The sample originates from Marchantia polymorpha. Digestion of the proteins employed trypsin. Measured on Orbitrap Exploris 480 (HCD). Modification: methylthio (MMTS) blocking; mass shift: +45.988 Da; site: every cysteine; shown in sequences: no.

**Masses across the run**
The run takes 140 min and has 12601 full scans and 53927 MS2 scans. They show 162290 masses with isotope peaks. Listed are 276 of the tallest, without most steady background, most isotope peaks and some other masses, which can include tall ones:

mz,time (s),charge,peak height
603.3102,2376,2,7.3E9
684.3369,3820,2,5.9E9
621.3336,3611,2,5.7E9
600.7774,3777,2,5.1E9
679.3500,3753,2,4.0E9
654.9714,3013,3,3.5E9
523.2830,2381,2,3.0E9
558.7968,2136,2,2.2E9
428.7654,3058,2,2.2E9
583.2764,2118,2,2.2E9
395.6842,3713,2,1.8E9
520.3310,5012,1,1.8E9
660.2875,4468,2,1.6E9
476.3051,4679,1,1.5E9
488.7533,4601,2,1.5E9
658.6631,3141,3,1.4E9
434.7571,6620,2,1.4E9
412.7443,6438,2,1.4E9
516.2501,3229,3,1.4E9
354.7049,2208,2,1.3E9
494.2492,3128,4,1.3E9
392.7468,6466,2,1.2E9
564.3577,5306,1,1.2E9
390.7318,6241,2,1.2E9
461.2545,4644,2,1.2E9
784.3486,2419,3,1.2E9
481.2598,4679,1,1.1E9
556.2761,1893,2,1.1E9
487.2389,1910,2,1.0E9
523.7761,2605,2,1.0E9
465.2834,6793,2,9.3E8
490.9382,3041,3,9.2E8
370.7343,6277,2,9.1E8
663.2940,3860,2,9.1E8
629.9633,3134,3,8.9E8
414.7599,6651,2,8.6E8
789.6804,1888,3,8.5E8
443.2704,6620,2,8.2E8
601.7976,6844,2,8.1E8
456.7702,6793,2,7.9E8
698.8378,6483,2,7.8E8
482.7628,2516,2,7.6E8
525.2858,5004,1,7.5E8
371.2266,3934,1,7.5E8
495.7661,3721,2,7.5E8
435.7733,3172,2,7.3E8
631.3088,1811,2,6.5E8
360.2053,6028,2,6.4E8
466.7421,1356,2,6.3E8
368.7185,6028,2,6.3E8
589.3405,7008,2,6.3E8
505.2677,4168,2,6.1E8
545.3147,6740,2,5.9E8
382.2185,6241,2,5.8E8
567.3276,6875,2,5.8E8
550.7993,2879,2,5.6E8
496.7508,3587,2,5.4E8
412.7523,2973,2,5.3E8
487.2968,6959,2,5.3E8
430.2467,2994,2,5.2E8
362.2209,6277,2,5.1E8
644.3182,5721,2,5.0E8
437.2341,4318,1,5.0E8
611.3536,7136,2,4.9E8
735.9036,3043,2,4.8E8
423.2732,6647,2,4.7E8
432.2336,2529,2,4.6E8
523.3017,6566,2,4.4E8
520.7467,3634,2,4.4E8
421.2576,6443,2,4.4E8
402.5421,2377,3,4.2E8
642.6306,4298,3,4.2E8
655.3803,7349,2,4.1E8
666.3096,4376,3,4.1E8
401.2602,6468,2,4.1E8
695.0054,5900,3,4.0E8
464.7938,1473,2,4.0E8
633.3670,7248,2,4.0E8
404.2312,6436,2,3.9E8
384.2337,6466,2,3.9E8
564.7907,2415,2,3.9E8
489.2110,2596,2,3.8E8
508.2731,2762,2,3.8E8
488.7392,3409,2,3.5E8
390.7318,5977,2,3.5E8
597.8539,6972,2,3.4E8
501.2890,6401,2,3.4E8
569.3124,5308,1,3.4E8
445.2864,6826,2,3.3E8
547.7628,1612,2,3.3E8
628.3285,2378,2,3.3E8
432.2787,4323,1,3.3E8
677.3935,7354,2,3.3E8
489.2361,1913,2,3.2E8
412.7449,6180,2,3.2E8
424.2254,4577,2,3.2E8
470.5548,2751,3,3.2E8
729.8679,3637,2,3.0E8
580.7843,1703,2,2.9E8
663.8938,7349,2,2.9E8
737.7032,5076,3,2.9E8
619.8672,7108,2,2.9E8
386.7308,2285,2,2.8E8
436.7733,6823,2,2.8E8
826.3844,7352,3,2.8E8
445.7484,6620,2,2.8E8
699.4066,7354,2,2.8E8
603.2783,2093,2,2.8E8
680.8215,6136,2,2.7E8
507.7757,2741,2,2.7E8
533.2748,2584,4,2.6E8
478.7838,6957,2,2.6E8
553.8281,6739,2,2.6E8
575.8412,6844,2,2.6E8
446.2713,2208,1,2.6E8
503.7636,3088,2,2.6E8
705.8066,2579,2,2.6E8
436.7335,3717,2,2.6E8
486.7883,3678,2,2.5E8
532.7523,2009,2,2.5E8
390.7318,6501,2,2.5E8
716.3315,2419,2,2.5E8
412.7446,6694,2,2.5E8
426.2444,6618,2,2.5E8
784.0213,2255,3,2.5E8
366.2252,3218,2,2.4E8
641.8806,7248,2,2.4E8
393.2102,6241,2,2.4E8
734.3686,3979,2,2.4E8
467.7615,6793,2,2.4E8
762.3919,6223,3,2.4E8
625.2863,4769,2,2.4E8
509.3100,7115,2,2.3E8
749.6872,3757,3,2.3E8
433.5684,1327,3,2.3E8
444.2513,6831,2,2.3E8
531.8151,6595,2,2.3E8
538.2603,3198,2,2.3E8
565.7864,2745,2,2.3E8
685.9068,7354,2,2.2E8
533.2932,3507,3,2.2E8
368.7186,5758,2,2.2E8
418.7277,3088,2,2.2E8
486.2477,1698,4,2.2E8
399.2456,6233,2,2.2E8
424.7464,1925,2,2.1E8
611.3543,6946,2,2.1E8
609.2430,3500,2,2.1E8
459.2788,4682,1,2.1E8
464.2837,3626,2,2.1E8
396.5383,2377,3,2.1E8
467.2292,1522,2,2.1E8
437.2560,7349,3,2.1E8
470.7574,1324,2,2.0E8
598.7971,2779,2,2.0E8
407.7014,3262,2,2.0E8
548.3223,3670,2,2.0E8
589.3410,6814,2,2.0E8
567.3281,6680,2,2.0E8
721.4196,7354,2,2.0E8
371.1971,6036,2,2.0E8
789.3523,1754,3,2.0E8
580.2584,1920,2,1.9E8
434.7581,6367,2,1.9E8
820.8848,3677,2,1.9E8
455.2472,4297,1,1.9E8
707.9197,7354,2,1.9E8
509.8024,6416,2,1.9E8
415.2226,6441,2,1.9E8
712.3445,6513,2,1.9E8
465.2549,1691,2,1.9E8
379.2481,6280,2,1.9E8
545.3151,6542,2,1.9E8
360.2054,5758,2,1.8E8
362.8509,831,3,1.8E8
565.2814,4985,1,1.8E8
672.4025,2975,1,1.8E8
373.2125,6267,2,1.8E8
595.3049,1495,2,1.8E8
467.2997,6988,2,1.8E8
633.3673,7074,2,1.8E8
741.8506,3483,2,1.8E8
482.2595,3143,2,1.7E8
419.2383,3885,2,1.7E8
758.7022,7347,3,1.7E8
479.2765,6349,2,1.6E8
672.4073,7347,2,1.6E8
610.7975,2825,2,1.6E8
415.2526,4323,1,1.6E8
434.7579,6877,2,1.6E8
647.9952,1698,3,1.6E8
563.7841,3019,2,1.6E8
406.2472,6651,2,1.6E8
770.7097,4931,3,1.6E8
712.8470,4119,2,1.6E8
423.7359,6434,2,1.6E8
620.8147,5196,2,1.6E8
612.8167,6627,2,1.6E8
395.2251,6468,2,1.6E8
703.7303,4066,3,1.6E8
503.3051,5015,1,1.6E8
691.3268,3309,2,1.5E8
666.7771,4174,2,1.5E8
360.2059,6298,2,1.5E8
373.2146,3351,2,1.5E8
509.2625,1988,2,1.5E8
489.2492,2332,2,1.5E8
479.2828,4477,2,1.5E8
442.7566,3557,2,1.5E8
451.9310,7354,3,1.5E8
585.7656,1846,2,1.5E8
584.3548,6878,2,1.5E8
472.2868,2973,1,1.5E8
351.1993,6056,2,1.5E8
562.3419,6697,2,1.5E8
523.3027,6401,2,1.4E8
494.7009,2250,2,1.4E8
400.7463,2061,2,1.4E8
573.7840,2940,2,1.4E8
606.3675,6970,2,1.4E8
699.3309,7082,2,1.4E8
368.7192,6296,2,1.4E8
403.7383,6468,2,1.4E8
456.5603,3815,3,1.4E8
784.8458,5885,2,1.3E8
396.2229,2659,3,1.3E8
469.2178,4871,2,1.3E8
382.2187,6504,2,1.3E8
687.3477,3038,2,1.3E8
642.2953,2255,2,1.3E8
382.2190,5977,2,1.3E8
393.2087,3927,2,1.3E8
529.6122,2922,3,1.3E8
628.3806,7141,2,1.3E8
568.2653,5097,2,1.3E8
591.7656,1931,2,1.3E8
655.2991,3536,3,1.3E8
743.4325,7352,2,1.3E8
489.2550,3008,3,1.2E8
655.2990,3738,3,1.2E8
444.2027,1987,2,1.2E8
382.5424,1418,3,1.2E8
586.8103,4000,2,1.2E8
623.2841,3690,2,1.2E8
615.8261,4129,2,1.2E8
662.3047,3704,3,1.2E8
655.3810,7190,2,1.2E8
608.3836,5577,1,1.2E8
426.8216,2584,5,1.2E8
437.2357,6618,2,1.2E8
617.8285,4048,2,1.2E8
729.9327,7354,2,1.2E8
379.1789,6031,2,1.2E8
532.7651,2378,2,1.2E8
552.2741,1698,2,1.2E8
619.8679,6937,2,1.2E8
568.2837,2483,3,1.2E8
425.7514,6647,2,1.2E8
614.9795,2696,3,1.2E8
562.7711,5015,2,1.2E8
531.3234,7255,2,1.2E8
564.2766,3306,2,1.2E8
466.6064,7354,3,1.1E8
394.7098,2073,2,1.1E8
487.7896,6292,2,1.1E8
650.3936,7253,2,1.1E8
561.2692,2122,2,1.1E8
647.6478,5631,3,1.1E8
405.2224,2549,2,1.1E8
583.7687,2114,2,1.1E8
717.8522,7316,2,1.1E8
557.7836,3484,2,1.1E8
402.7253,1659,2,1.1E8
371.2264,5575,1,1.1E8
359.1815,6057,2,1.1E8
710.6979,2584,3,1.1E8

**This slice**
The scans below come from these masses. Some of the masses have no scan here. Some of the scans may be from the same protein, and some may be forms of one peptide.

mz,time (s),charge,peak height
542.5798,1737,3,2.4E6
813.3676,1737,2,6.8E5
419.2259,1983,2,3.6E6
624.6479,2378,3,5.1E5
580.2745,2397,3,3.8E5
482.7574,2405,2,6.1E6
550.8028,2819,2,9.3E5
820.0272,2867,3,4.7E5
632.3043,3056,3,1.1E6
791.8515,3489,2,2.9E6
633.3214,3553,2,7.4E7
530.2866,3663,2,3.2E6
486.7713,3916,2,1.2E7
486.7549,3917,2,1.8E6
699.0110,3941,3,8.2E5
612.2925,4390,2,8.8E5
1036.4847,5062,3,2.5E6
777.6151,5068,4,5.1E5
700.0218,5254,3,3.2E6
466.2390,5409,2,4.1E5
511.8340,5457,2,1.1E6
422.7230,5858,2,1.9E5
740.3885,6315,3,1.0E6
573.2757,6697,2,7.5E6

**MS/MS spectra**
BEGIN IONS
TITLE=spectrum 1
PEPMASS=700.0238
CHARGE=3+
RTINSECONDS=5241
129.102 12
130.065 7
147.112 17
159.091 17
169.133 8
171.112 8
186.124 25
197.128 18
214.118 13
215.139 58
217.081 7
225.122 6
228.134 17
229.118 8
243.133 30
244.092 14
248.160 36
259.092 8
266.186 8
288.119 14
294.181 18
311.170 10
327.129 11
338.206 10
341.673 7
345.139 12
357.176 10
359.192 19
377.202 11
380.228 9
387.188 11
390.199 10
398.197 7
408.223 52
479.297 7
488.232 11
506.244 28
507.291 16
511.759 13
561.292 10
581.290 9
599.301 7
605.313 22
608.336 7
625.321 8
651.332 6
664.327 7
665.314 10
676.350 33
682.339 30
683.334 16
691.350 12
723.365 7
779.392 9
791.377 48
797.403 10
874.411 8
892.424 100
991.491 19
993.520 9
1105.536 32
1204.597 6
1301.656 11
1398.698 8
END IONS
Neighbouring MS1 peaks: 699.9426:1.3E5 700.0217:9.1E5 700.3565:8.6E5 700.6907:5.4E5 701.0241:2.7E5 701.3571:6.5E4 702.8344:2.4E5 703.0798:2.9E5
Putative peptide: EILNETPPVNVTDAVEETK 99%
Source protein: Uncharacterized protein (AXG93_163s1270, A0A176VCA7)
Marked peaks: y1-H2O at 129.102, y1 at 147.112, int PV-CO at 169.133, int AV at 171.112, int VN-CO at 186.124, int PV at 197.128, int VN at 214.118, a2 at 215.139, int TD at 217.081, b2-H2O at 225.122, int LN at 228.134, int VE at 229.118, b2 at 243.133, int NE at 244.092, y2 at 248.160, int EE at 259.092, int TDA at 288.119, int PPV at 294.181, int PVN at 311.170, int NET-H2O at 327.129, b3-H2O at 338.206, int NET at 345.139, int LNE at 357.176, y3-H2O at 359.192, y3 at 377.202, y7-H2O(2+) at 387.188, int PPVN at 408.223, y4-H2O at 488.232, y4 at 506.244, int PPVNV at 507.291, b5-H2O at 581.290, b5 at 599.301, y5 at 605.313, int PPVNVT at 608.336, y12(2+) at 651.332, y6 at 676.350, b6-H2O at 682.339, y13-NH3(2+) at 691.350, b7-H2O at 779.392, y7 at 791.377, b7 at 797.403, y8-H2O at 874.411, y8 at 892.424, y9 at 991.491, b9 at 993.520, y10 at 1105.536, y11 at 1204.597, y12 at 1301.656, y13 at 1398.698

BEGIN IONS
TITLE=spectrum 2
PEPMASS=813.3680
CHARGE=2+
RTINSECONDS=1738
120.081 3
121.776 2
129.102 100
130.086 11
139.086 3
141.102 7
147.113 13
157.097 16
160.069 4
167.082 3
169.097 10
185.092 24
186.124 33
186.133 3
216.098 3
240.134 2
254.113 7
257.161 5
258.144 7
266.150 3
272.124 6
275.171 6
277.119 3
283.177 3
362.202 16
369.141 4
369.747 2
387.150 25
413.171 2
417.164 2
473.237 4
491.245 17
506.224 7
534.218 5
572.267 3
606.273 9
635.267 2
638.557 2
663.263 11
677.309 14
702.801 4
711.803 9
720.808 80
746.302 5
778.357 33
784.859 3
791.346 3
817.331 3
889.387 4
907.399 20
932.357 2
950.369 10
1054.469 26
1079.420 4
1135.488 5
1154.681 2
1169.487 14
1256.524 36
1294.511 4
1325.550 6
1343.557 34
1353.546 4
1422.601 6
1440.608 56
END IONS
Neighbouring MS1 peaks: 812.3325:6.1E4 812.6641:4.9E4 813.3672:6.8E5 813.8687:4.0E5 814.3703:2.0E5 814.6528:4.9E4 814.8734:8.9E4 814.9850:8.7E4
Putative peptide: GKPSSDFETADESQK 99%
Source protein: Uncharacterized protein (AXG93_163s1270, A0A176VCA7)
Marked peaks: imm. F at 120.081, y1-H2O at 129.102, y1-NH3 at 130.086, y1 at 147.113, int PS-CO at 157.097, int PS-H2O at 167.082, b2-NH3 at 169.097, int PS at 185.092, b2 at 186.124, int SQ at 216.098, int PSS-H2O at 254.113, y2-H2O at 257.161, y2-NH3 at 258.144, b3-NH3 at 266.150, int PSS at 272.124, y2 at 275.171, int FE at 277.119, b3 at 283.177, y3 at 362.202, int PSSD at 387.150, int ETAD at 417.164, y4-H2O at 473.237, y4 at 491.245, int PSSDF at 534.218, b6 at 572.267, y5 at 606.273, int PSSDFE at 663.263, y6 at 677.309, y13-H2O(2+) at 711.803, y13(2+) at 720.808, y7 at 778.357, y14(2+) at 784.859, y8-H2O at 889.387, y8 at 907.399, y9 at 1054.469, b11 at 1135.488, y10 at 1169.487, y11 at 1256.524, y12-H2O at 1325.550, y12 at 1343.557, y13-H2O at 1422.601, y13 at 1440.608

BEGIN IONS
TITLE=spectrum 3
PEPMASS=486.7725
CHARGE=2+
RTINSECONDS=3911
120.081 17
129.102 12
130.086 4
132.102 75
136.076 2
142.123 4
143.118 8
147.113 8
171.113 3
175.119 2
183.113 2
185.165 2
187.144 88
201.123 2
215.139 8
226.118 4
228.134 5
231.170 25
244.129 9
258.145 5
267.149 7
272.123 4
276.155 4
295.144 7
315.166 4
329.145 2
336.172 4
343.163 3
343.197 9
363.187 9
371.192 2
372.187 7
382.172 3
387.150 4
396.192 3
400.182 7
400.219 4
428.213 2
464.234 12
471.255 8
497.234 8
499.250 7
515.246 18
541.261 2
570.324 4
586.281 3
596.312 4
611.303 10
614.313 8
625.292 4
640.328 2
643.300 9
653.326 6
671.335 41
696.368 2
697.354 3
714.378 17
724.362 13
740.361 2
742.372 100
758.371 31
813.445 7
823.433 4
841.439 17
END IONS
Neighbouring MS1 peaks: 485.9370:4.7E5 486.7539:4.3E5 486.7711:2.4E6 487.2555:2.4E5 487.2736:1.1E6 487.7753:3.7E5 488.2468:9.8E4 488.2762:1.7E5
Putative peptide: KDVGDVGAVL 99%
Source protein: Uncharacterized protein (AXG93_163s1270, A0A176VCA7)
Marked peaks: y1 at 132.102, int AV-CO at 143.118, int AV at 171.113, b2-H2O at 226.118, int VGA at 228.134, y2 at 231.170, b2 at 244.129, int DVG at 272.123, int GDVG at 329.145, b7(2+) at 336.172, int DVGA at 343.163, b3 at 343.197, int VGDV at 371.192, int DVGD at 387.150, b4 at 400.219, b5-H2O at 497.234, b5 at 515.246, b6 at 614.313, b7-H2O at 653.326, b7 at 671.335, a8 at 714.378, b8-H2O at 724.362, b8 at 742.372, a9 at 813.445, b9-H2O at 823.433, b9 at 841.439

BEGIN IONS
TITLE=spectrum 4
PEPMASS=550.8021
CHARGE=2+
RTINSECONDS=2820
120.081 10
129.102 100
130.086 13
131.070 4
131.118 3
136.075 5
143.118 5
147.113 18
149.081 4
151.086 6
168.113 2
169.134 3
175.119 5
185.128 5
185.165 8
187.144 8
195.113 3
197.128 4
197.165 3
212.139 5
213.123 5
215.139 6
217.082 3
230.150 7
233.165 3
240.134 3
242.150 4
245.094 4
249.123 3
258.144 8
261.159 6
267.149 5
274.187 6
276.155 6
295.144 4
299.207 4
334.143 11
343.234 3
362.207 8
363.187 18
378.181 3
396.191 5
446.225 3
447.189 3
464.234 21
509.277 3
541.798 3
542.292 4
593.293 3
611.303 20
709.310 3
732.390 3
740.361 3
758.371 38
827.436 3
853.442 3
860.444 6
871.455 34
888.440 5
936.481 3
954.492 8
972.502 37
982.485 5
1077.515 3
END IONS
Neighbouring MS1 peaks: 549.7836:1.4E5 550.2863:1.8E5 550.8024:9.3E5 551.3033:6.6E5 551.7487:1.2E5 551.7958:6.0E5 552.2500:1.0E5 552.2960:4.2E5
Putative peptide: KTIFFTSEK 99%
Source protein: Uncharacterized protein (AXG93_163s1270, A0A176VCA7)
Marked peaks: imm. F at 120.081, y1-H2O at 129.102, y1-NH3 at 130.086, y1 at 147.113, int TI-CO at 187.144, int TI-H2O at 197.128, b2-H2O at 212.139, b2-NH3 at 213.123, int TI at 215.139, int SE at 217.082, b2 at 230.150, int IF-CO at 233.165, int FT at 249.123, y2-H2O at 258.144, int IF at 261.159, int FF-CO at 267.149, y2 at 276.155, int FF at 295.144, b3 at 343.234, int TIF at 362.207, y3 at 363.187, int FFT-H2O at 378.181, int FFT at 396.191, y4-H2O at 446.225, y4 at 464.234, int TIFF at 509.277, prec-H2O(2+) at 541.798, prec-NH3(2+) at 542.292, y5-H2O at 593.293, y5 at 611.303, y6-H2O at 740.361, y6 at 758.371, y7-H2O at 853.442, y7 at 871.455, b8-H2O at 936.481, b8 at 954.492, y8 at 972.502

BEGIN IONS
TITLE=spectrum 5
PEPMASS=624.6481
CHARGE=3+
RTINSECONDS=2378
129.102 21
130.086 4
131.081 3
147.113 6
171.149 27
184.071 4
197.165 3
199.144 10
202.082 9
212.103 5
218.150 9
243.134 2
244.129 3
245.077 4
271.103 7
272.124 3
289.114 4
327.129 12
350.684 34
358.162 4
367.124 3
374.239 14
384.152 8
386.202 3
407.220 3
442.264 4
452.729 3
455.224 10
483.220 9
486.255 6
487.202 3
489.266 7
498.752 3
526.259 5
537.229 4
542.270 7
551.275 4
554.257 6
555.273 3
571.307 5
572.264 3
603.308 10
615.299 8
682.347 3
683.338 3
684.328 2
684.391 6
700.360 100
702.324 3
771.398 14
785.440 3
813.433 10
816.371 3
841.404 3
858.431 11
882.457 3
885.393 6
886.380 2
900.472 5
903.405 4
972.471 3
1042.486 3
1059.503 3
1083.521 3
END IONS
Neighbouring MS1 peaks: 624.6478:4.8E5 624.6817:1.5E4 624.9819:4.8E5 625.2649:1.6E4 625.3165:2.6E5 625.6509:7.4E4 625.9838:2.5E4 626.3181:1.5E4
Putative peptide: VVKDELESNSAPNDGVAK 99%
Source protein: Uncharacterized protein (AXG93_163s1270, A0A176VCA7)
Marked peaks: y1-H2O at 129.102, y1-NH3 at 130.086, y1 at 147.113, a2 at 171.149, int SN-H2O at 184.071, b2 at 199.144, int SN at 202.082, int PN at 212.103, y2 at 218.150, int EL at 243.134, int KD at 244.129, int DE at 245.077, int SNS-H2O at 271.103, int DGV at 272.124, int SNS at 289.114, int PND at 327.129, y7(2+) at 350.684, int DEL at 358.162, y4 at 374.239, int PNDG at 384.152, y8(2+) at 386.202, b7(2+) at 407.220, b4 at 442.264, int PNDGV at 483.220, int KDEL at 486.255, int DELE at 487.202, y5 at 489.266, b9-H2O(2+) at 498.752, b10-H2O(2+) at 542.270, b10(2+) at 551.275, int PNDGVA at 554.257, b5 at 571.307, y6 at 603.308, y7-H2O at 682.347, y7-NH3 at 683.338, b6 at 684.391, y7 at 700.360, y8 at 771.398, a7 at 785.440, b7 at 813.433, y9-NH3 at 841.404, y9 at 858.431, b8-H2O at 882.457, b8 at 900.472, y10 at 972.471, y11-NH3 at 1042.486, y11 at 1059.503, b10-H2O at 1083.521

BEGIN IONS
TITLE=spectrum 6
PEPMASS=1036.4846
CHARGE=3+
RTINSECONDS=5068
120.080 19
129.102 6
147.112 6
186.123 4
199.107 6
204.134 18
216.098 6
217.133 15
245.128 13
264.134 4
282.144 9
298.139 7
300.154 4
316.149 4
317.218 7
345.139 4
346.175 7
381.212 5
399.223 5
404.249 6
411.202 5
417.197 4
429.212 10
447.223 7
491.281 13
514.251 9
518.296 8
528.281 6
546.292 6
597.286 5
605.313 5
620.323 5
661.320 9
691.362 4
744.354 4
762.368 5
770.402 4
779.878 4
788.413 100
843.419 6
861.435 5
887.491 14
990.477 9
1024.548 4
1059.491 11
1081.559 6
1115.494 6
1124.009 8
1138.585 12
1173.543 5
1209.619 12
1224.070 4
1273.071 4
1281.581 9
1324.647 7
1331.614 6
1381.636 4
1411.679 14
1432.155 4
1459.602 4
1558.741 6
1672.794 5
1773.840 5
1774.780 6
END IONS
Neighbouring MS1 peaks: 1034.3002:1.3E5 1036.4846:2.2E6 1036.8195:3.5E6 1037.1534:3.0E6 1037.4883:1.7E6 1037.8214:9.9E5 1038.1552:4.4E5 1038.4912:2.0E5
Putative peptide: FPTTVDTVESQETNFSDAGGHVPAESSLGK 99%
Source protein: Uncharacterized protein (AXG93_163s1270, A0A176VCA7)
Marked peaks: imm. F at 120.080, y1-H2O at 129.102, y1 at 147.112, y2-H2O at 186.123, int PT at 199.107, y2 at 204.134, int SQ at 216.098, a2 at 217.133, b2 at 245.128, int PTT-H2O at 282.144, int PAE at 298.139, int PTT at 300.154, int TVD at 316.149, y3 at 317.218, int ESQ at 345.139, b3 at 346.175, int PTTV at 399.223, y4 at 404.249, int TTVD at 417.197, b4-H2O at 429.212, b4 at 447.223, y5 at 491.281, int PTTVD at 514.251, a5 at 518.296, b5-H2O at 528.281, b5 at 546.292, y13(2+) at 605.313, y6 at 620.323, b6 at 661.320, y7 at 691.362, b7-H2O at 744.354, b7 at 762.368, y8-H2O at 770.402, y16(2+) at 779.878, y8 at 788.413, b8-H2O at 843.419, b8 at 861.435, b9 at 990.477, y10 at 1024.548, y21(2+) at 1059.491, y11 at 1081.559, y22-NH3(2+) at 1115.494, y22(2+) at 1124.009, y12 at 1138.585, y23(2+) at 1173.543, y13 at 1209.619, y24(2+) at 1224.070, y25-NH3(2+) at 1273.071, y25(2+) at 1281.581, y14 at 1324.647, y27(2+) at 1381.636, y15 at 1411.679, y28(2+) at 1432.155, y16 at 1558.741, y17 at 1672.794, y18 at 1773.840

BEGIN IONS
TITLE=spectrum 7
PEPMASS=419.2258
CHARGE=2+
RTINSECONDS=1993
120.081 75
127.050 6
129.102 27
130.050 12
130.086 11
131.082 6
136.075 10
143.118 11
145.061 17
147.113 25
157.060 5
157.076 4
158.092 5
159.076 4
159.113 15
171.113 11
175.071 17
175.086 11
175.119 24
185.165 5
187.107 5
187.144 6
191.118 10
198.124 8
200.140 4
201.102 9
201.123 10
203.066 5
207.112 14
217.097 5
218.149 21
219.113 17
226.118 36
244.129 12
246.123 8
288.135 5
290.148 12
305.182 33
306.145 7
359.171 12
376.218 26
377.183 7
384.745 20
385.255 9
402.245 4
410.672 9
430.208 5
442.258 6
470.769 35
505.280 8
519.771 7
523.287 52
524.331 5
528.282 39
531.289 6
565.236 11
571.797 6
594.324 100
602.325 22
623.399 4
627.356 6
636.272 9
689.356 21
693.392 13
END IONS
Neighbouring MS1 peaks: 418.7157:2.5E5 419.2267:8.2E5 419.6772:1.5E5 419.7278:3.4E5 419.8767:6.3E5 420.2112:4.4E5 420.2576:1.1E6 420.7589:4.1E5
Putative peptide: GSVAFASAK 99%
Source protein: Uncharacterized protein (AXG93_163s1270, A0A176VCA7)
Marked peaks: imm. F at 120.081, b2-H2O at 127.050, y1-H2O at 129.102, y1-NH3 at 130.086, int AS-CO at 131.082, int VA-CO at 143.118, b2 at 145.061, y1 at 147.113, int AS at 159.076, int SV-CO at 159.113, int VA at 171.113, int SV at 187.107, int AF-CO at 191.118, y2-H2O at 200.140, y2-NH3 at 201.123, y2 at 218.149, int AF at 219.113, b3-H2O at 226.118, b3 at 244.129, int FAS-H2O at 288.135, int AFA at 290.148, y3 at 305.182, int FAS at 306.145, y4 at 376.218, int AFAS at 377.183, y5-H2O at 505.280, y5 at 523.287, y6 at 594.324, y7 at 693.392

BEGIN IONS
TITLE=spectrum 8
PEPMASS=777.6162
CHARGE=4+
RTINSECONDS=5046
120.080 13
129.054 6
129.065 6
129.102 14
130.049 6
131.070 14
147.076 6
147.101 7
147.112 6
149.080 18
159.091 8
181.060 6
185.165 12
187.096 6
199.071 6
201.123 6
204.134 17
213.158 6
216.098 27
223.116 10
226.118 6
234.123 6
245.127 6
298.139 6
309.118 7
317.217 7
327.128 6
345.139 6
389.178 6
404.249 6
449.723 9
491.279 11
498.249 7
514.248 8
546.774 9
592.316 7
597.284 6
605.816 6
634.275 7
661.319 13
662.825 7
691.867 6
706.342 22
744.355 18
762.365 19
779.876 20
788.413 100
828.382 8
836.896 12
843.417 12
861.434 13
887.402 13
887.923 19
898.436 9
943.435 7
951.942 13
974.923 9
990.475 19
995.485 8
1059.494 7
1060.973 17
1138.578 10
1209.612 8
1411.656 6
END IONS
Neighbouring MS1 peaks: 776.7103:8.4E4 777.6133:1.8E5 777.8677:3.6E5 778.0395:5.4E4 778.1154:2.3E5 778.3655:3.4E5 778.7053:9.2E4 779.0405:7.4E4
Same neutral mass as scan 6, at another charge and at about the same time. The peaks in common include that scan's y3, y4, y5, y8, y12, y13, y16(2+) and y21(2+).
Putative peptide: FPTTVDTVESQETNFSDAGGHVPAESSLGK 98%
Source protein: Uncharacterized protein (AXG93_163s1270, A0A176VCA7)
Marked peaks: imm. F at 120.080, int AG at 129.065, y1-H2O at 129.102, y1 at 147.112, int TV at 201.123, y2 at 204.134, int SQ at 216.098, b2 at 245.127, int PAE at 298.139, y3 at 317.217, int ESQ-H2O at 327.128, int ESQ at 345.139, y4 at 404.249, y5 at 491.279, int PTTVD at 514.248, b6 at 661.319, y14(2+) at 662.825, y15(2+) at 706.342, b7-H2O at 744.355, b7 at 762.365, y16(2+) at 779.876, y8 at 788.413, y17-NH3(2+) at 828.382, y17(2+) at 836.896, b8-H2O at 843.417, b8 at 861.434, y19-NH3(2+) at 943.435, y19(2+) at 951.942, b9 at 990.475, y21(2+) at 1059.494, y12 at 1138.578, y13 at 1209.612

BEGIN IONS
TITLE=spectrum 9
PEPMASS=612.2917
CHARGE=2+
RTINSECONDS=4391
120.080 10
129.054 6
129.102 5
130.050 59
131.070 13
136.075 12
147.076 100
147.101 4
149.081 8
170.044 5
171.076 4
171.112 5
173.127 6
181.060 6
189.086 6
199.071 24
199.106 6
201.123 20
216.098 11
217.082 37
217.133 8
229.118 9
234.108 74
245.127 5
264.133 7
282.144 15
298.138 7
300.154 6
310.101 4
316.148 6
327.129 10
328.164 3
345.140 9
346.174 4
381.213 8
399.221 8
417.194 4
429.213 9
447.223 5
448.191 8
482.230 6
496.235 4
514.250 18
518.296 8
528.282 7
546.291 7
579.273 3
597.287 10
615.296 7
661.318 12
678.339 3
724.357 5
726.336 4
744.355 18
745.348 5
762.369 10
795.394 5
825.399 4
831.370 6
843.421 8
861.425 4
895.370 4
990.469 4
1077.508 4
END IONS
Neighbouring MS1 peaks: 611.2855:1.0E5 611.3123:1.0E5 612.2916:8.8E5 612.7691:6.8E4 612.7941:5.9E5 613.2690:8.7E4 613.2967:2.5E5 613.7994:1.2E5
Compared with scan 6, the neutral mass is about 1883.86 Da lighter. Shared peaks include scan 6's b2, b3, b4, b5, b6, b7, b8 and b9.
Putative peptide: FPTTVDTVESQ 99%
Source protein: Uncharacterized protein (AXG93_163s1270, A0A176VCA7)
Marked peaks: imm. F at 120.080, y1-NH3 at 130.050, y1 at 147.076, int PT-CO at 171.112, int TV-CO at 173.127, int PT at 199.106, int TV at 201.123, y2-H2O at 216.098, y2-NH3 at 217.082, a2 at 217.133, int VE at 229.118, y2 at 234.108, b2 at 245.127, int PTT-H2O at 282.144, int TVD-H2O at 298.138, int PTT at 300.154, int TVD at 316.148, b3-H2O at 328.164, y3-H2O at 345.140, b3 at 346.174, int PTTV at 399.221, int TTVD at 417.194, b4-H2O at 429.213, b4 at 447.223, int PTTVD at 514.250, a5 at 518.296, b5-H2O at 528.282, b5 at 546.291, int PTTVDT at 615.296, b6 at 661.318, b7-H2O at 744.355, b7 at 762.369, b8-H2O at 843.421, b8 at 861.425, b9 at 990.469, b10 at 1077.508

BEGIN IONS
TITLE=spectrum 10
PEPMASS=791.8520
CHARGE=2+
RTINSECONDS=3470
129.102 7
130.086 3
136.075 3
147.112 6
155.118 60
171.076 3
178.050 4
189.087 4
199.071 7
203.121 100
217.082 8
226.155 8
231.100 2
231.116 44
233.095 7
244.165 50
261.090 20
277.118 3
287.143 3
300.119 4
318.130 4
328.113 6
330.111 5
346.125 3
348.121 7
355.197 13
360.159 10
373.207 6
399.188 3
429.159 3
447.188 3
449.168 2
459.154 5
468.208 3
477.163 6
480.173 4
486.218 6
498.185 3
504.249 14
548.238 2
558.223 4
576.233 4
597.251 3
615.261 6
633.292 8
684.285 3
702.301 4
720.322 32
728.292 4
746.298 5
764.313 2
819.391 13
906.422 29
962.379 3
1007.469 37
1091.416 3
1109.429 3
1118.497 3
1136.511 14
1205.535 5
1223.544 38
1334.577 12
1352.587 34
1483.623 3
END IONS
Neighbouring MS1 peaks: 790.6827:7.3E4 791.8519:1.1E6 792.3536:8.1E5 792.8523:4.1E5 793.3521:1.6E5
Putative peptide: VMESETSVSEMEPK 99%
Source protein: Uncharacterized protein (AXG93_163s1270, A0A176VCA7)
Marked peaks: y1-H2O at 129.102, y1-NH3 at 130.086, y1 at 147.112, int TS-H2O at 171.076, int TS at 189.087, int ES-H2O at 199.071, a2 at 203.121, int ES at 217.082, y2-H2O at 226.155, b2 at 231.116, int ME-CO at 233.095, y2 at 244.165, int ME at 261.090, int SET-H2O at 300.119, int SET at 318.130, int ESE-H2O at 328.113, int MES-H2O at 330.111, int ESE at 346.125, int MES at 348.121, y3-H2O at 355.197, b3 at 360.159, y3 at 373.207, b4 at 447.188, int MESE at 477.163, y4 at 504.249, a5 at 548.238, b5-H2O at 558.223, b5 at 576.233, y5 at 633.292, y6 at 720.322, b7-H2O at 746.298, b7 at 764.313, y7 at 819.391, y8 at 906.422, y9 at 1007.469, y10-H2O at 1118.497, y10 at 1136.511, y11-H2O at 1205.535, y11 at 1223.544, y12-H2O at 1334.577, y12 at 1352.587, y13 at 1483.623

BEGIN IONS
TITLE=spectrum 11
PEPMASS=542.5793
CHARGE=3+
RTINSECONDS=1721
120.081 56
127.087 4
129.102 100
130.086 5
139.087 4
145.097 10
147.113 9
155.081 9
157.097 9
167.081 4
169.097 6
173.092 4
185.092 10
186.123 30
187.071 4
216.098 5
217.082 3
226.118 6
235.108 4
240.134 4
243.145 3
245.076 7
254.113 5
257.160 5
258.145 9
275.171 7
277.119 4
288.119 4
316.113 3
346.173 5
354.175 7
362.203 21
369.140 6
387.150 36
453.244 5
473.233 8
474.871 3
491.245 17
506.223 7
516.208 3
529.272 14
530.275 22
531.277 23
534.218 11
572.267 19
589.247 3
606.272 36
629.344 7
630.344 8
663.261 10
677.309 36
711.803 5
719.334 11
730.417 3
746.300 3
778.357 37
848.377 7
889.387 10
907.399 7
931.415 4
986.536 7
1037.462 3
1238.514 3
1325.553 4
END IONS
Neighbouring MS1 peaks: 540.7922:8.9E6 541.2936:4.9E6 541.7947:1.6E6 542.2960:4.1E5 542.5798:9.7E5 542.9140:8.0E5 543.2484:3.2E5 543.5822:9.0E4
Same neutral mass as scan 2, at another charge and at about the same time. The peaks in common include scan 2's y1, y2, y3, y4, y5, y6, y7 and y8.
Putative peptide: GKPSSDFETADESQK 99%
Source protein: Uncharacterized protein (AXG93_163s1270, A0A176VCA7)
Marked peaks: imm. F at 120.081, y1-H2O at 129.102, y1-NH3 at 130.086, y1 at 147.113, int PS-CO at 157.097, int PS-H2O at 167.081, b2-NH3 at 169.097, y3-NH3(2+) at 173.092, int PS at 185.092, b2 at 186.123, int AD at 187.071, int SQ at 216.098, int ES at 217.082, int DE at 245.076, y2-H2O at 257.160, y2-NH3 at 258.145, y2 at 275.171, int FE at 277.119, int TAD at 288.119, int ADE at 316.113, y3 at 362.203, int PSSD at 387.150, y4-H2O at 473.233, y4 at 491.245, int PSSDF at 534.218, b6 at 572.267, y5-NH3 at 589.247, y5 at 606.272, int PSSDFE at 663.261, y6 at 677.309, y13-H2O(2+) at 711.803, b7 at 719.334, y7 at 778.357, b8 at 848.377, y8-H2O at 889.387, y8 at 907.399, b9-H2O at 931.415, y11-H2O at 1238.514, y12-H2O at 1325.553

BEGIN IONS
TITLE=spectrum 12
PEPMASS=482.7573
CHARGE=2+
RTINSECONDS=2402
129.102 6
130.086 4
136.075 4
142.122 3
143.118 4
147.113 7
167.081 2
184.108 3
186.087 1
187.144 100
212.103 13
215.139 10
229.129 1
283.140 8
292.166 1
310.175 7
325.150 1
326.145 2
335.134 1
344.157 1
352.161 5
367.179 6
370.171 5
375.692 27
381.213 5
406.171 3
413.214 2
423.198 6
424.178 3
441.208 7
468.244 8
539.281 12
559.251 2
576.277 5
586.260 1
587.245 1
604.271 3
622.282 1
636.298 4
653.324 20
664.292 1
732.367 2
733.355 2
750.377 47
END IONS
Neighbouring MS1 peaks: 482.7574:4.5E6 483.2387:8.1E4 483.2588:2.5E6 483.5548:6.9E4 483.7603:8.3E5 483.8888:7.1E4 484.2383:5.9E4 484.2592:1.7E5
Putative peptide: TLPNASAYK 99%
Source protein: Uncharacterized protein (AXG93_163s1270, A0A176VCA7)
Marked peaks: y1-H2O at 129.102, y1-NH3 at 130.086, imm. Y at 136.075, y1 at 147.113, int PN-CO at 184.108, int NA at 186.087, a2 at 187.144, int PN at 212.103, b2 at 215.139, int PNA at 283.140, y2-H2O at 292.166, y2 at 310.175, int NASA at 344.157, y7-NH3(2+) at 367.179, int PNAS at 370.171, y7(2+) at 375.692, y3 at 381.213, int PNASA at 441.208, y4 at 468.244, y5 at 539.281, int PNASAY at 604.271, y6-NH3 at 636.298, y6 at 653.324, y7-H2O at 732.367, y7-NH3 at 733.355, y7 at 750.377

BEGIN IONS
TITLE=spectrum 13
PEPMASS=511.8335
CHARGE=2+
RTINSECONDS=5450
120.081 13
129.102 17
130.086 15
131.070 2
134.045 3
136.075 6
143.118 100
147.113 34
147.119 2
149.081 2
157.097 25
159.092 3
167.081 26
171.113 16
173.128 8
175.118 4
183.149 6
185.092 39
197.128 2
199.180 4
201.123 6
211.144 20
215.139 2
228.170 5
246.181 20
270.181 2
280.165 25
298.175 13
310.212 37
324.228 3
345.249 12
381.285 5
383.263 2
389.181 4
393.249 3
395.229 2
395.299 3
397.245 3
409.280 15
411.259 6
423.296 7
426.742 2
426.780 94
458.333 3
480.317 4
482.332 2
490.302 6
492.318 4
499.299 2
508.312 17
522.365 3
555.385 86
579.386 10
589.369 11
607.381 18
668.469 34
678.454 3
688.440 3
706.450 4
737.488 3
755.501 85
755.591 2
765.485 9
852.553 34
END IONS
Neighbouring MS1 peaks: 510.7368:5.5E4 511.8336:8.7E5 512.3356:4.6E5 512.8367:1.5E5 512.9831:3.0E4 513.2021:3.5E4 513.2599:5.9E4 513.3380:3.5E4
Putative peptide: GLPSLPLVVK 99%
Source protein: Uncharacterized protein (AXG93_163s1270, A0A176VCA7)
Marked peaks: y1-H2O at 129.102, y1-NH3 at 130.086, a2 at 143.118, y1 at 147.113, int PS-CO at 157.097, int PS-H2O at 167.081, b2 at 171.113, int SL-CO at 173.128, int LP-CO at 183.149, int PS at 185.092, int SL at 201.123, int LP at 211.144, y2-H2O at 228.170, y2 at 246.181, int LPS-H2O at 280.165, int LPS at 298.175, int PLV at 310.212, int LPL at 324.228, y3 at 345.249, int PSLP at 395.229, int PLVV at 409.280, int LPSL at 411.259, int LPLV at 423.296, y8(2+) at 426.780, y4 at 458.333, int PSLPL at 508.312, y5 at 555.385, int PSLPLV at 607.381, y6 at 668.469, y7-H2O at 737.488, y7 at 755.501, y8 at 852.553

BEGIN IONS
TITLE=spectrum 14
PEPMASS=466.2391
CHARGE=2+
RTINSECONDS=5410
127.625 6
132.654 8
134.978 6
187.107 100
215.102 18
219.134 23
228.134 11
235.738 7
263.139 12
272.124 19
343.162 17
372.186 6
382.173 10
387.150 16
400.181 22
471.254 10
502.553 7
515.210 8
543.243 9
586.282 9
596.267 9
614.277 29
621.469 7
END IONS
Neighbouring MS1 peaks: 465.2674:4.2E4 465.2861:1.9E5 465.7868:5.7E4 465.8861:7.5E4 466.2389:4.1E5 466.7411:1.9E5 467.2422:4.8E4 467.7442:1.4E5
Putative peptide: DVGDVGAVLS 99%
Source protein: Uncharacterized protein (AXG93_163s1270, A0A176VCA7)
Marked peaks: a2 at 187.107, b2 at 215.102, y2 at 219.134, int VGA at 228.134, b3 at 272.124, int DVGA at 343.162, b4 at 387.150, b6 at 543.243, a7 at 586.282, b7-H2O at 596.267, b7 at 614.277

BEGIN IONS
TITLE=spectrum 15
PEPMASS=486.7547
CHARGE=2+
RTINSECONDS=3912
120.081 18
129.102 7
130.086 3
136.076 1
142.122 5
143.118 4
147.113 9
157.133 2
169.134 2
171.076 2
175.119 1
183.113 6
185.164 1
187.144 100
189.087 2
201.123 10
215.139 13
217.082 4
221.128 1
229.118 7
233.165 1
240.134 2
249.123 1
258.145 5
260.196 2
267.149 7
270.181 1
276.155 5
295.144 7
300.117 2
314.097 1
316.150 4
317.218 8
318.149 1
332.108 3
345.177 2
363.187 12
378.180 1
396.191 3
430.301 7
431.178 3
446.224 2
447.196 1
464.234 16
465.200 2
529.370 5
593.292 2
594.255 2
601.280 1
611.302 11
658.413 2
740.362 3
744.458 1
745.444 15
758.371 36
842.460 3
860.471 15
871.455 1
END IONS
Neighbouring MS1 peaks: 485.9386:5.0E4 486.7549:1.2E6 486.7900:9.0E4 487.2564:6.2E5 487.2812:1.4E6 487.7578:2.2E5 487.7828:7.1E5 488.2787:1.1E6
Compared with scan 4, this peptide measures about 128.09 Da lighter. Shared peaks include that scan's y1, y2, y3, y4, y5, y6 and y7. Shifted by that mass: that scan's b3 to 215.139 (b2 here).
Putative peptide: TIFFTSEK 99%
Source protein: Uncharacterized protein (AXG93_163s1270, A0A176VCA7)
Marked peaks: imm. F at 120.081, y1-H2O at 129.102, y1-NH3 at 130.086, y1 at 147.113, int TS-H2O at 171.076, a2 at 187.144, int TS at 189.087, b2 at 215.139, int SE at 217.082, int FT-CO at 221.128, int FT at 249.123, y2-H2O at 258.145, int FF-CO at 267.149, y2 at 276.155, int FF at 295.144, y3-H2O at 345.177, y3 at 363.187, int FFT-H2O at 378.180, int FFT at 396.191, y4-H2O at 446.224, y4 at 464.234, int FTSE at 465.200, y5-H2O at 593.292, y5 at 611.302, y6-H2O at 740.362, y6 at 758.371, y7 at 871.455

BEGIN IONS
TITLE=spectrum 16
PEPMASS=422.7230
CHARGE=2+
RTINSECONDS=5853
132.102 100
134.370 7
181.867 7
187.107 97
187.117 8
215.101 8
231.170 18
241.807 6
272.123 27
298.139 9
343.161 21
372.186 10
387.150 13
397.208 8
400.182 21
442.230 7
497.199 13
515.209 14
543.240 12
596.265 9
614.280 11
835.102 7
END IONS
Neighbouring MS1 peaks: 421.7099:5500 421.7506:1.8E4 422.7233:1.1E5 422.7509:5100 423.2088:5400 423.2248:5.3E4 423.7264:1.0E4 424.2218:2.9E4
Relative to scan 14, the neutral mass is about 87.03 Da lighter. Recurring here: that scan's b2, b3, b4, b6 and b7. Moved by the same mass: that scan's y2 to 132.102 (y1 here).
Putative peptide: DVGDVGAVL 99%
Source protein: Uncharacterized protein (AXG93_163s1270, A0A176VCA7)
Marked peaks: y1 at 132.102, a2 at 187.107, b2 at 215.101, y2 at 231.170, b3 at 272.123, int DVGA at 343.161, b4 at 387.150, b6 at 543.240, b7-H2O at 596.265, b7 at 614.280

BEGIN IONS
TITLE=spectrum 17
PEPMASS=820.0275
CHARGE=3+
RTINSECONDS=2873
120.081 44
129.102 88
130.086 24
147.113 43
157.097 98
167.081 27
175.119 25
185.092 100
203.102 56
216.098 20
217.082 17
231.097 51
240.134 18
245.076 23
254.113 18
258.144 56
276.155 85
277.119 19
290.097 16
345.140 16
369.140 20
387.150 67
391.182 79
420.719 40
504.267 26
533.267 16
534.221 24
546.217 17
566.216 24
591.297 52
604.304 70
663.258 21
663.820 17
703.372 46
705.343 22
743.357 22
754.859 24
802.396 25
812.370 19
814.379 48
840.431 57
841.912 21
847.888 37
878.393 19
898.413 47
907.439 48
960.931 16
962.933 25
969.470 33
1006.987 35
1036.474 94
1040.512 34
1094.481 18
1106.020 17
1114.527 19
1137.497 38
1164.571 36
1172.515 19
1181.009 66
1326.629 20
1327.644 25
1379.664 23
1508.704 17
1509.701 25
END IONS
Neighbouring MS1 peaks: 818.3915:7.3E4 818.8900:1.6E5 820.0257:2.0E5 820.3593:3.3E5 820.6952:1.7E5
Putative peptide: PSSDFETADESQKESTQSIDEK 99%
Source protein: Uncharacterized protein (AXG93_163s1270, A0A176VCA7)
Marked peaks: imm. F at 120.081, y1-H2O at 129.102, y1-NH3 at 130.086, y1 at 147.113, a2 at 157.097, b2-H2O at 167.081, b2 at 185.092, int ET-CO at 203.102, int SQ at 216.098, int ES at 217.082, int ET at 231.097, int DE at 245.076, b3-H2O at 254.113, y2-H2O at 258.144, y2 at 276.155, int FE at 277.119, int SSD at 290.097, int ESQ at 345.140, b4-H2O at 369.140, b4 at 387.150, y3 at 391.182, y4 at 504.267, b5 at 534.221, y5 at 591.297, b6 at 663.258, y13(2+) at 754.859, y7-H2O at 802.396, y14(2+) at 812.370, y15(2+) at 847.888, y16(2+) at 898.413, y8 at 907.439, y17(2+) at 962.933, y9 at 1036.474, y20(2+) at 1137.497, y10 at 1164.571, y21(2+) at 1181.009, y12 at 1379.664, y13 at 1508.704, y13 iso1 at 1509.701

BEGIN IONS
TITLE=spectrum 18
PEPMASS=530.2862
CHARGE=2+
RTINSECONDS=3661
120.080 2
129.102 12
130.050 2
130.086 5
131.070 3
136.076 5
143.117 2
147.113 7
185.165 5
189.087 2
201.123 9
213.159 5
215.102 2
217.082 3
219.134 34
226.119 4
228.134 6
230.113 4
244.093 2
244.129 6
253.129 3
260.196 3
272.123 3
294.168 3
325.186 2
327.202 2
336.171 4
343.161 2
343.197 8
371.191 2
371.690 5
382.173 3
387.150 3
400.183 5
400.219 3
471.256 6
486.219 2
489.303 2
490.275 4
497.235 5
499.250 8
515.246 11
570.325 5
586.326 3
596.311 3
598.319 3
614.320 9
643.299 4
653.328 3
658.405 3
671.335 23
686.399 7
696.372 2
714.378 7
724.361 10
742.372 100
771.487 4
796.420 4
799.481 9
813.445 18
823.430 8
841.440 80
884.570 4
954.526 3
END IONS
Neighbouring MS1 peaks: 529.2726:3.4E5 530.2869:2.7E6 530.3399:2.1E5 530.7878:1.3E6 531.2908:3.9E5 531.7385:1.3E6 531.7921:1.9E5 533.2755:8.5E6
Against scan 3, this peptide measures about 87.03 Da heavier. Shared peaks include that scan's b2, b3, b4, b5, b7, b7(2+), b8 and b9. Moved by the same mass: that scan's y1 to 219.134 (y2 here).
Putative peptide: KDVGDVGAVLS 99%
Source protein: Uncharacterized protein (AXG93_163s1270, A0A176VCA7)
Marked peaks: int VL-CO at 185.165, y2-H2O at 201.123, int VL at 213.159, int DV at 215.102, y2 at 219.134, b2-H2O at 226.119, int VGA at 228.134, b2 at 244.129, int DVG at 272.123, b3-H2O at 325.186, int VGAV at 327.202, b7(2+) at 336.171, int DVGA at 343.161, b3 at 343.197, int VGDV at 371.191, b8(2+) at 371.690, int DVGD at 387.150, b4 at 400.219, b5-H2O at 497.235, b5 at 515.246, b7-H2O at 653.328, b7 at 671.335, a8 at 714.378, b8-H2O at 724.361, b8 at 742.372, a9 at 813.445, b9-H2O at 823.430, b9 at 841.440, b10 at 954.526

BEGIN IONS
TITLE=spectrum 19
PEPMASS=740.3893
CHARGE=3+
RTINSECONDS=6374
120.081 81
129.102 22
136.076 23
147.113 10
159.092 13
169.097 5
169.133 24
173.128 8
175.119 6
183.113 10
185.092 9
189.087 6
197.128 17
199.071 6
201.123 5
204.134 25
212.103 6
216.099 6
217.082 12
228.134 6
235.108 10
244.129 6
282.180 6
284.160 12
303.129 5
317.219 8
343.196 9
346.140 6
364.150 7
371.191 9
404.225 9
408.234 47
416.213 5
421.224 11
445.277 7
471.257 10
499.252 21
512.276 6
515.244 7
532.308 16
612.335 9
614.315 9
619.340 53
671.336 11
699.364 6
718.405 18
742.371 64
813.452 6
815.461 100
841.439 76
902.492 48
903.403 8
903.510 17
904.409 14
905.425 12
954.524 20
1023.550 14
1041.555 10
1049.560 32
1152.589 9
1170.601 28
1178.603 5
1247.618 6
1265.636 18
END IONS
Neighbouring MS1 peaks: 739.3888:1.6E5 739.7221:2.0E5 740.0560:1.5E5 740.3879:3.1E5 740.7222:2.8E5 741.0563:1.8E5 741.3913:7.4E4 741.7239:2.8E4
Relative to scan 18, this peptide measures about 1159.59 Da heavier. Recurring here: that scan's b2, b3, b5, b7, b8, b9 and b10.
Putative peptide: KDVGDVGAVLSEFSPVSSQIGK 99%
Source protein: Uncharacterized protein (AXG93_163s1270, A0A176VCA7)
Marked peaks: imm. F at 120.081, y1-H2O at 129.102, y1 at 147.113, int PV-CO at 169.133, int LS-CO at 173.128, int LS-H2O at 183.113, int SP at 185.092, int SE-CO at 189.087, int PV at 197.128, int SE-H2O at 199.071, int LS at 201.123, y2 at 204.134, int SQ at 216.099, int SE at 217.082, int VGA at 228.134, int FS at 235.108, b2 at 244.129, int SPV at 284.160, int SSQ at 303.129, y3 at 317.219, b3 at 343.196, int SEF-H2O at 346.140, int SEF at 364.150, int VGDV at 371.191, y8(2+) at 408.234, int SSQI at 416.213, b9(2+) at 421.224, y4 at 445.277, int PVSSQ at 499.252, b11-H2O(2+) at 512.276, b5 at 515.244, y5 at 532.308, int PVSSQI at 612.335, b6 at 614.315, y6 at 619.340, b7 at 671.336, y7 at 718.405, b8 at 742.371, y8 at 815.461, b9 at 841.439, y9 at 902.492, b10 at 954.524, b11-H2O at 1023.550, b11 at 1041.555, y10 at 1049.560, b12-H2O at 1152.589, b12 at 1170.601, y11 at 1178.603, y12-H2O at 1247.618, y12 at 1265.636

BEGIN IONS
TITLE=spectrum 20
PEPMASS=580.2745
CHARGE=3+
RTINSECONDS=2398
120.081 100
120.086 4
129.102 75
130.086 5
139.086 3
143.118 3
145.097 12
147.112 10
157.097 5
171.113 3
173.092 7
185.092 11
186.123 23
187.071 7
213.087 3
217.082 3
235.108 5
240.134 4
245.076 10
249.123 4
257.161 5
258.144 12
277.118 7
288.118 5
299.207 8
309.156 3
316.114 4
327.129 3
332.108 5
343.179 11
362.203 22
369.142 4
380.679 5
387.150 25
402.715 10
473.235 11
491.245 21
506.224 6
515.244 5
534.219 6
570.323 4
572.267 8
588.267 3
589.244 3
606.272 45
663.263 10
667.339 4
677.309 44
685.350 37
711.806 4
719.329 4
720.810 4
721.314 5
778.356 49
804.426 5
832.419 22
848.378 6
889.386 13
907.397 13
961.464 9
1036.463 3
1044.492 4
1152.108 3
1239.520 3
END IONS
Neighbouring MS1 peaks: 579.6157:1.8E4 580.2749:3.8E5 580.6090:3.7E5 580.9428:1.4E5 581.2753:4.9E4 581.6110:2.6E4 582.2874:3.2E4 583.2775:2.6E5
Compared with scan 2, this peptide measures about 113.08 Da heavier. The peaks in common include scan 2's y1, y3, y4, y5, y6, y7, y8 and y13(2+). Shifted by that mass: that scan's b2 to 299.207 (b3 here), b6 to 685.350 (b7 here).
Putative peptide: LGKPSSDFETADESQK 99%
Source protein: Uncharacterized protein (AXG93_163s1270, A0A176VCA7)
Marked peaks: imm. F at 120.081, y1-H2O at 129.102, y1-NH3 at 130.086, a2 at 143.118, y1 at 147.112, int PS-CO at 157.097, b2 at 171.113, y3-NH3(2+) at 173.092, int PS at 185.092, int GK at 186.123, int AD at 187.071, int ES at 217.082, int DE at 245.076, int FE-CO at 249.123, y2-H2O at 257.161, y2-NH3 at 258.144, int FE at 277.118, int TAD at 288.118, b3 at 299.207, int ADE at 316.114, int DES at 332.108, b7(2+) at 343.179, y3 at 362.203, y7-H2O(2+) at 380.679, int PSSD at 387.150, y4-H2O at 473.235, y4 at 491.245, int PSSDF at 534.219, b6 at 570.323, y5-H2O at 588.267, y5-NH3 at 589.244, y5 at 606.272, int PSSDFE at 663.263, b7-H2O at 667.339, y6 at 677.309, b7 at 685.350, y13-H2O(2+) at 711.806, y13(2+) at 720.810, y13(2+) iso1 at 721.314, y7 at 778.356, a8 at 804.426, b8 at 832.419, y8-H2O at 889.386, y8 at 907.397, b9 at 961.464, y9-H2O at 1036.463, b10-H2O at 1044.492

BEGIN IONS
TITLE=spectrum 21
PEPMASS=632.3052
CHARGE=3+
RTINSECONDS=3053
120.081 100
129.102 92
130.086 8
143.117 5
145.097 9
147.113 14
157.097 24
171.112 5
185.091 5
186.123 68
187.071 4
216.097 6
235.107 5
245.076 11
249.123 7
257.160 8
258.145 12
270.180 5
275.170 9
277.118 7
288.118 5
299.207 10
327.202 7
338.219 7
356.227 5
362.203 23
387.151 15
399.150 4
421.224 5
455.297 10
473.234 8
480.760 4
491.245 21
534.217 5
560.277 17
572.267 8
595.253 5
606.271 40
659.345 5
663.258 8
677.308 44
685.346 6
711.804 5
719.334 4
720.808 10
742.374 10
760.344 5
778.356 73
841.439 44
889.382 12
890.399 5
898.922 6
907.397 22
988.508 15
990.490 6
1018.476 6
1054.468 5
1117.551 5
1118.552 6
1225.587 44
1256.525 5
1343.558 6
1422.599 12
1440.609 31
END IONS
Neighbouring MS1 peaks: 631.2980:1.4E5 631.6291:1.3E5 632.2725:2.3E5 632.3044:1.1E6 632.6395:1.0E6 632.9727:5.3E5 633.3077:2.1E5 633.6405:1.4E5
Compared with scan 20, this peptide measures about 156.09 Da heavier. The peaks in common include scan 20's y1, y3, y4, y5, y6, y7, y8 and y13(2+). Moved by the same mass, divided by the ion's charge: scan 20's b2 to 327.202 (b4 here), b3 to 455.297 (b5 here), b7 to 841.439 (b9 here), b7(2+) to 421.224 (b9(2+) here), b8 to 988.508 (b10 here).
Putative peptide: VGLGKPSSDFETADESQK 99%
Source protein: Uncharacterized protein (AXG93_163s1270, A0A176VCA7)
Marked peaks: imm. F at 120.081, a2 at 129.102, y1-NH3 at 130.086, int GL-CO at 143.117, y1 at 147.113, b2 at 157.097, int GL at 171.112, int PS at 185.091, int GK at 186.123, int AD at 187.071, int SQ at 216.097, int DE at 245.076, int FE-CO at 249.123, y2-H2O at 257.160, y2-NH3 at 258.145, b3 at 270.180, y2 at 275.170, int FE at 277.118, int TAD at 288.118, a4 at 299.207, b4 at 327.202, int GLGK at 356.227, y3 at 362.203, int PSSD at 387.151, b9(2+) at 421.224, b5 at 455.297, y4-H2O at 473.234, y4 at 491.245, int PSSDF at 534.217, y5 at 606.271, int PSSDFE at 663.258, y6 at 677.308, y13-H2O(2+) at 711.804, y13(2+) at 720.808, y7-H2O at 760.344, y7 at 778.356, b9 at 841.439, y8-H2O at 889.382, y8 at 907.397, b10 at 988.508, y9 at 1054.468, b11 at 1117.551, b11 iso1 at 1118.552, y11 at 1256.525, y12 at 1343.558, y13-H2O at 1422.599, y13 at 1440.609

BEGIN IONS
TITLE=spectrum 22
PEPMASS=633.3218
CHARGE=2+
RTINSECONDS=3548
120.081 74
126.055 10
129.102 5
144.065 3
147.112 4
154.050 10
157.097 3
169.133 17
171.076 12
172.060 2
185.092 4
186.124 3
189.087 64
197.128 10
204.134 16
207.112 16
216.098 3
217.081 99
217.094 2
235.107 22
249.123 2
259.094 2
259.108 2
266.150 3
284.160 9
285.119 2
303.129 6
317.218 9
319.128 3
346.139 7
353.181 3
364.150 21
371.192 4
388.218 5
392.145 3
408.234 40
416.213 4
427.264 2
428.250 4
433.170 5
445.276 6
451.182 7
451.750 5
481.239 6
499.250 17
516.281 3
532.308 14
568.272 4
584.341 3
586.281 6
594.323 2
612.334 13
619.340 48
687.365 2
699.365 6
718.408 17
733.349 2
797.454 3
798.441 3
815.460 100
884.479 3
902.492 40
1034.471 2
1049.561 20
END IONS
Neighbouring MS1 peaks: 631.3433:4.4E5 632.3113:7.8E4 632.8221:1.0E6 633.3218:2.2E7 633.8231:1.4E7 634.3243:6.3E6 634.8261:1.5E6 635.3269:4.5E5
Against scan 19, this peptide measures about 953.52 Da lighter. Shared peaks include that scan's y4, y5, y6, y7, y8, y8(2+), y9 and y10. Shifted by that mass: that scan's b12 to 217.081 (b2 here).
Putative peptide: SEFSPVSSQIGK 99%
Source protein: Uncharacterized protein (AXG93_163s1270, A0A176VCA7)
Marked peaks: imm. F at 120.081, y1-H2O at 129.102, y1 at 147.112, int SP-CO at 157.097, int PV-CO at 169.133, int SP at 185.092, y2-H2O at 186.124, a2 at 189.087, int PV at 197.128, y2 at 204.134, int FS-CO at 207.112, int SQ at 216.098, b2 at 217.081, int FS at 235.107, int SPV-H2O at 266.150, int SPV at 284.160, int SSQ-H2O at 285.119, int SSQ at 303.129, y3 at 317.218, b3-H2O at 346.139, b3 at 364.150, int SPVS at 371.192, y8(2+) at 408.234, int SSQI at 416.213, y4-H2O at 427.264, y4-NH3 at 428.250, b4-H2O at 433.170, y4 at 445.276, b4 at 451.182, y9(2+) at 451.750, int PVSSQ at 499.250, y10-H2O(2+) at 516.281, y5 at 532.308, int PVSSQI at 612.334, y6 at 619.340, y7 at 718.408, y8-H2O at 797.454, y8-NH3 at 798.441, y8 at 815.460, y9-H2O at 884.479, y9 at 902.492, y10 at 1049.561

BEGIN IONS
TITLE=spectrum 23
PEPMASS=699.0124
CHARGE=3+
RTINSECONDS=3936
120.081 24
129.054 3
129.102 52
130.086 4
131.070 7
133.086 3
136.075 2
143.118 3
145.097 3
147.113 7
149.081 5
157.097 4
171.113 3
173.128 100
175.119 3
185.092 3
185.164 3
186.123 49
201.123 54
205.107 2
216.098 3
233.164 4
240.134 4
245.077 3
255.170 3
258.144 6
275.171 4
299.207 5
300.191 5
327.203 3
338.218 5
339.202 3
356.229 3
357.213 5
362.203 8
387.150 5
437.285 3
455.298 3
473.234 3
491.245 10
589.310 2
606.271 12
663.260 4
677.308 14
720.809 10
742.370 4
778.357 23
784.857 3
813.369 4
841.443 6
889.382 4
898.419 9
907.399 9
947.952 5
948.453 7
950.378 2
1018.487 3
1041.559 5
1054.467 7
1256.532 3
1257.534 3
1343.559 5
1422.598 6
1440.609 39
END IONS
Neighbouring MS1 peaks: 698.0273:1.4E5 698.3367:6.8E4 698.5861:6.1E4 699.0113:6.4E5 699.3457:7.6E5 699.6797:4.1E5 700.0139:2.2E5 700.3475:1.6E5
Compared with scan 21, the neutral mass is about 200.12 Da heavier. Recurring here: that scan's y6, y7, y8, y9, y11, y12, y13 and y13(2+). Shifted by that mass: scan 21's b2 to 357.213 (b4 here), b9 to 1041.559 (b11 here).
Putative peptide: SLVGLGKPSSDFETADESQK 99%
Source protein: Uncharacterized protein (AXG93_163s1270, A0A176VCA7)
Marked peaks: imm. F at 120.081, y1-H2O at 129.102, y1-NH3 at 130.086, int GL-CO at 143.118, y1 at 147.113, int VG at 157.097, int GL at 171.113, a2 at 173.128, int PS at 185.092, int GK at 186.123, b2 at 201.123, int SQ at 216.098, int DE at 245.077, y2-NH3 at 258.144, y2 at 275.171, int LGK at 299.207, b3 at 300.191, int VGLG at 327.203, b4-H2O at 339.202, int GLGK at 356.229, b4 at 357.213, y3 at 362.203, int PSSD at 387.150, y4-H2O at 473.234, y4 at 491.245, y5 at 606.271, int PSSDFE at 663.260, y6 at 677.308, y13(2+) at 720.809, y7 at 778.357, y14(2+) at 784.857, y15(2+) at 813.369, y8-H2O at 889.382, y17(2+) at 898.419, y8 at 907.399, y18(2+) at 947.952, y18(2+) iso1 at 948.453, b11 at 1041.559, y9 at 1054.467, y11 at 1256.532, y11 iso1 at 1257.534, y12 at 1343.559, y13-H2O at 1422.598, y13 at 1440.609

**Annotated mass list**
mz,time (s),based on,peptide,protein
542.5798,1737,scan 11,GKPSSDFETADESQK,Uncharacterized protein (A0A176VCA7)
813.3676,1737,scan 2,GKPSSDFETADESQK,Uncharacterized protein (A0A176VCA7)
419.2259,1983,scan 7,GSVAFASAK,Uncharacterized protein (A0A176VCA7)
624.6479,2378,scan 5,VVKDELESNSAPNDGVAK,Uncharacterized protein (A0A176VCA7)
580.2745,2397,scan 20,LGKPSSDFETADESQK,Uncharacterized protein (A0A176VCA7)
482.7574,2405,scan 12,TLPNASAYK,Uncharacterized protein (A0A176VCA7)
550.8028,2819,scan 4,KTIFFTSEK,Uncharacterized protein (A0A176VCA7)
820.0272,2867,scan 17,PSSDFETADESQKESTQSIDEK,Uncharacterized protein (A0A176VCA7)
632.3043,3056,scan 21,VGLGKPSSDFETADESQK,Uncharacterized protein (A0A176VCA7)
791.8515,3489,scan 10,VMESETSVSEMEPK,Uncharacterized protein (A0A176VCA7)
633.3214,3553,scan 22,SEFSPVSSQIGK,Uncharacterized protein (A0A176VCA7)
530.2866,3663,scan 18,KDVGDVGAVLS,Uncharacterized protein (A0A176VCA7)
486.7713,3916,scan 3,KDVGDVGAVL,Uncharacterized protein (A0A176VCA7)
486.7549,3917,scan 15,TIFFTSEK,Uncharacterized protein (A0A176VCA7)
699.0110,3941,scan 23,SLVGLGKPSSDFETADESQK,Uncharacterized protein (A0A176VCA7)
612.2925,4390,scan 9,FPTTVDTVESQ,Uncharacterized protein (A0A176VCA7)
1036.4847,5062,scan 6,FPTTVDTVESQETNFSDAGGHVPAESSLGK,Uncharacterized protein (A0A176VCA7)
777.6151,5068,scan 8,FPTTVDTVESQETNFSDAGGHVPAESSLGK,Uncharacterized protein (A0A176VCA7)
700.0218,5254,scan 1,EILNETPPVNVTDAVEETK,Uncharacterized protein (A0A176VCA7)
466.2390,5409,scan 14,DVGDVGAVLS,Uncharacterized protein (A0A176VCA7)
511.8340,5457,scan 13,GLPSLPLVVK,Uncharacterized protein (A0A176VCA7)
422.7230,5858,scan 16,DVGDVGAVL,Uncharacterized protein (A0A176VCA7)
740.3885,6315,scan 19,KDVGDVGAVLSEFSPVSSQIGK,Uncharacterized protein (A0A176VCA7)
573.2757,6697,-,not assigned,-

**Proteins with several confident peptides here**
- Scans 1, 2, 3, 4, 5, 6, 7, 8, 9, 10, 11, 12, 13, 14, 15, 16, 17, 18, 19, 20, 21, 22 and 23: 21 peptides of Uncharacterized protein (AXG93_163s1270, A0A176VCA7). These scans cover residues 762-780, 788-831, 848-885, 908-932, 950-958, 984-992 and 995-1016 of its 1384 residues.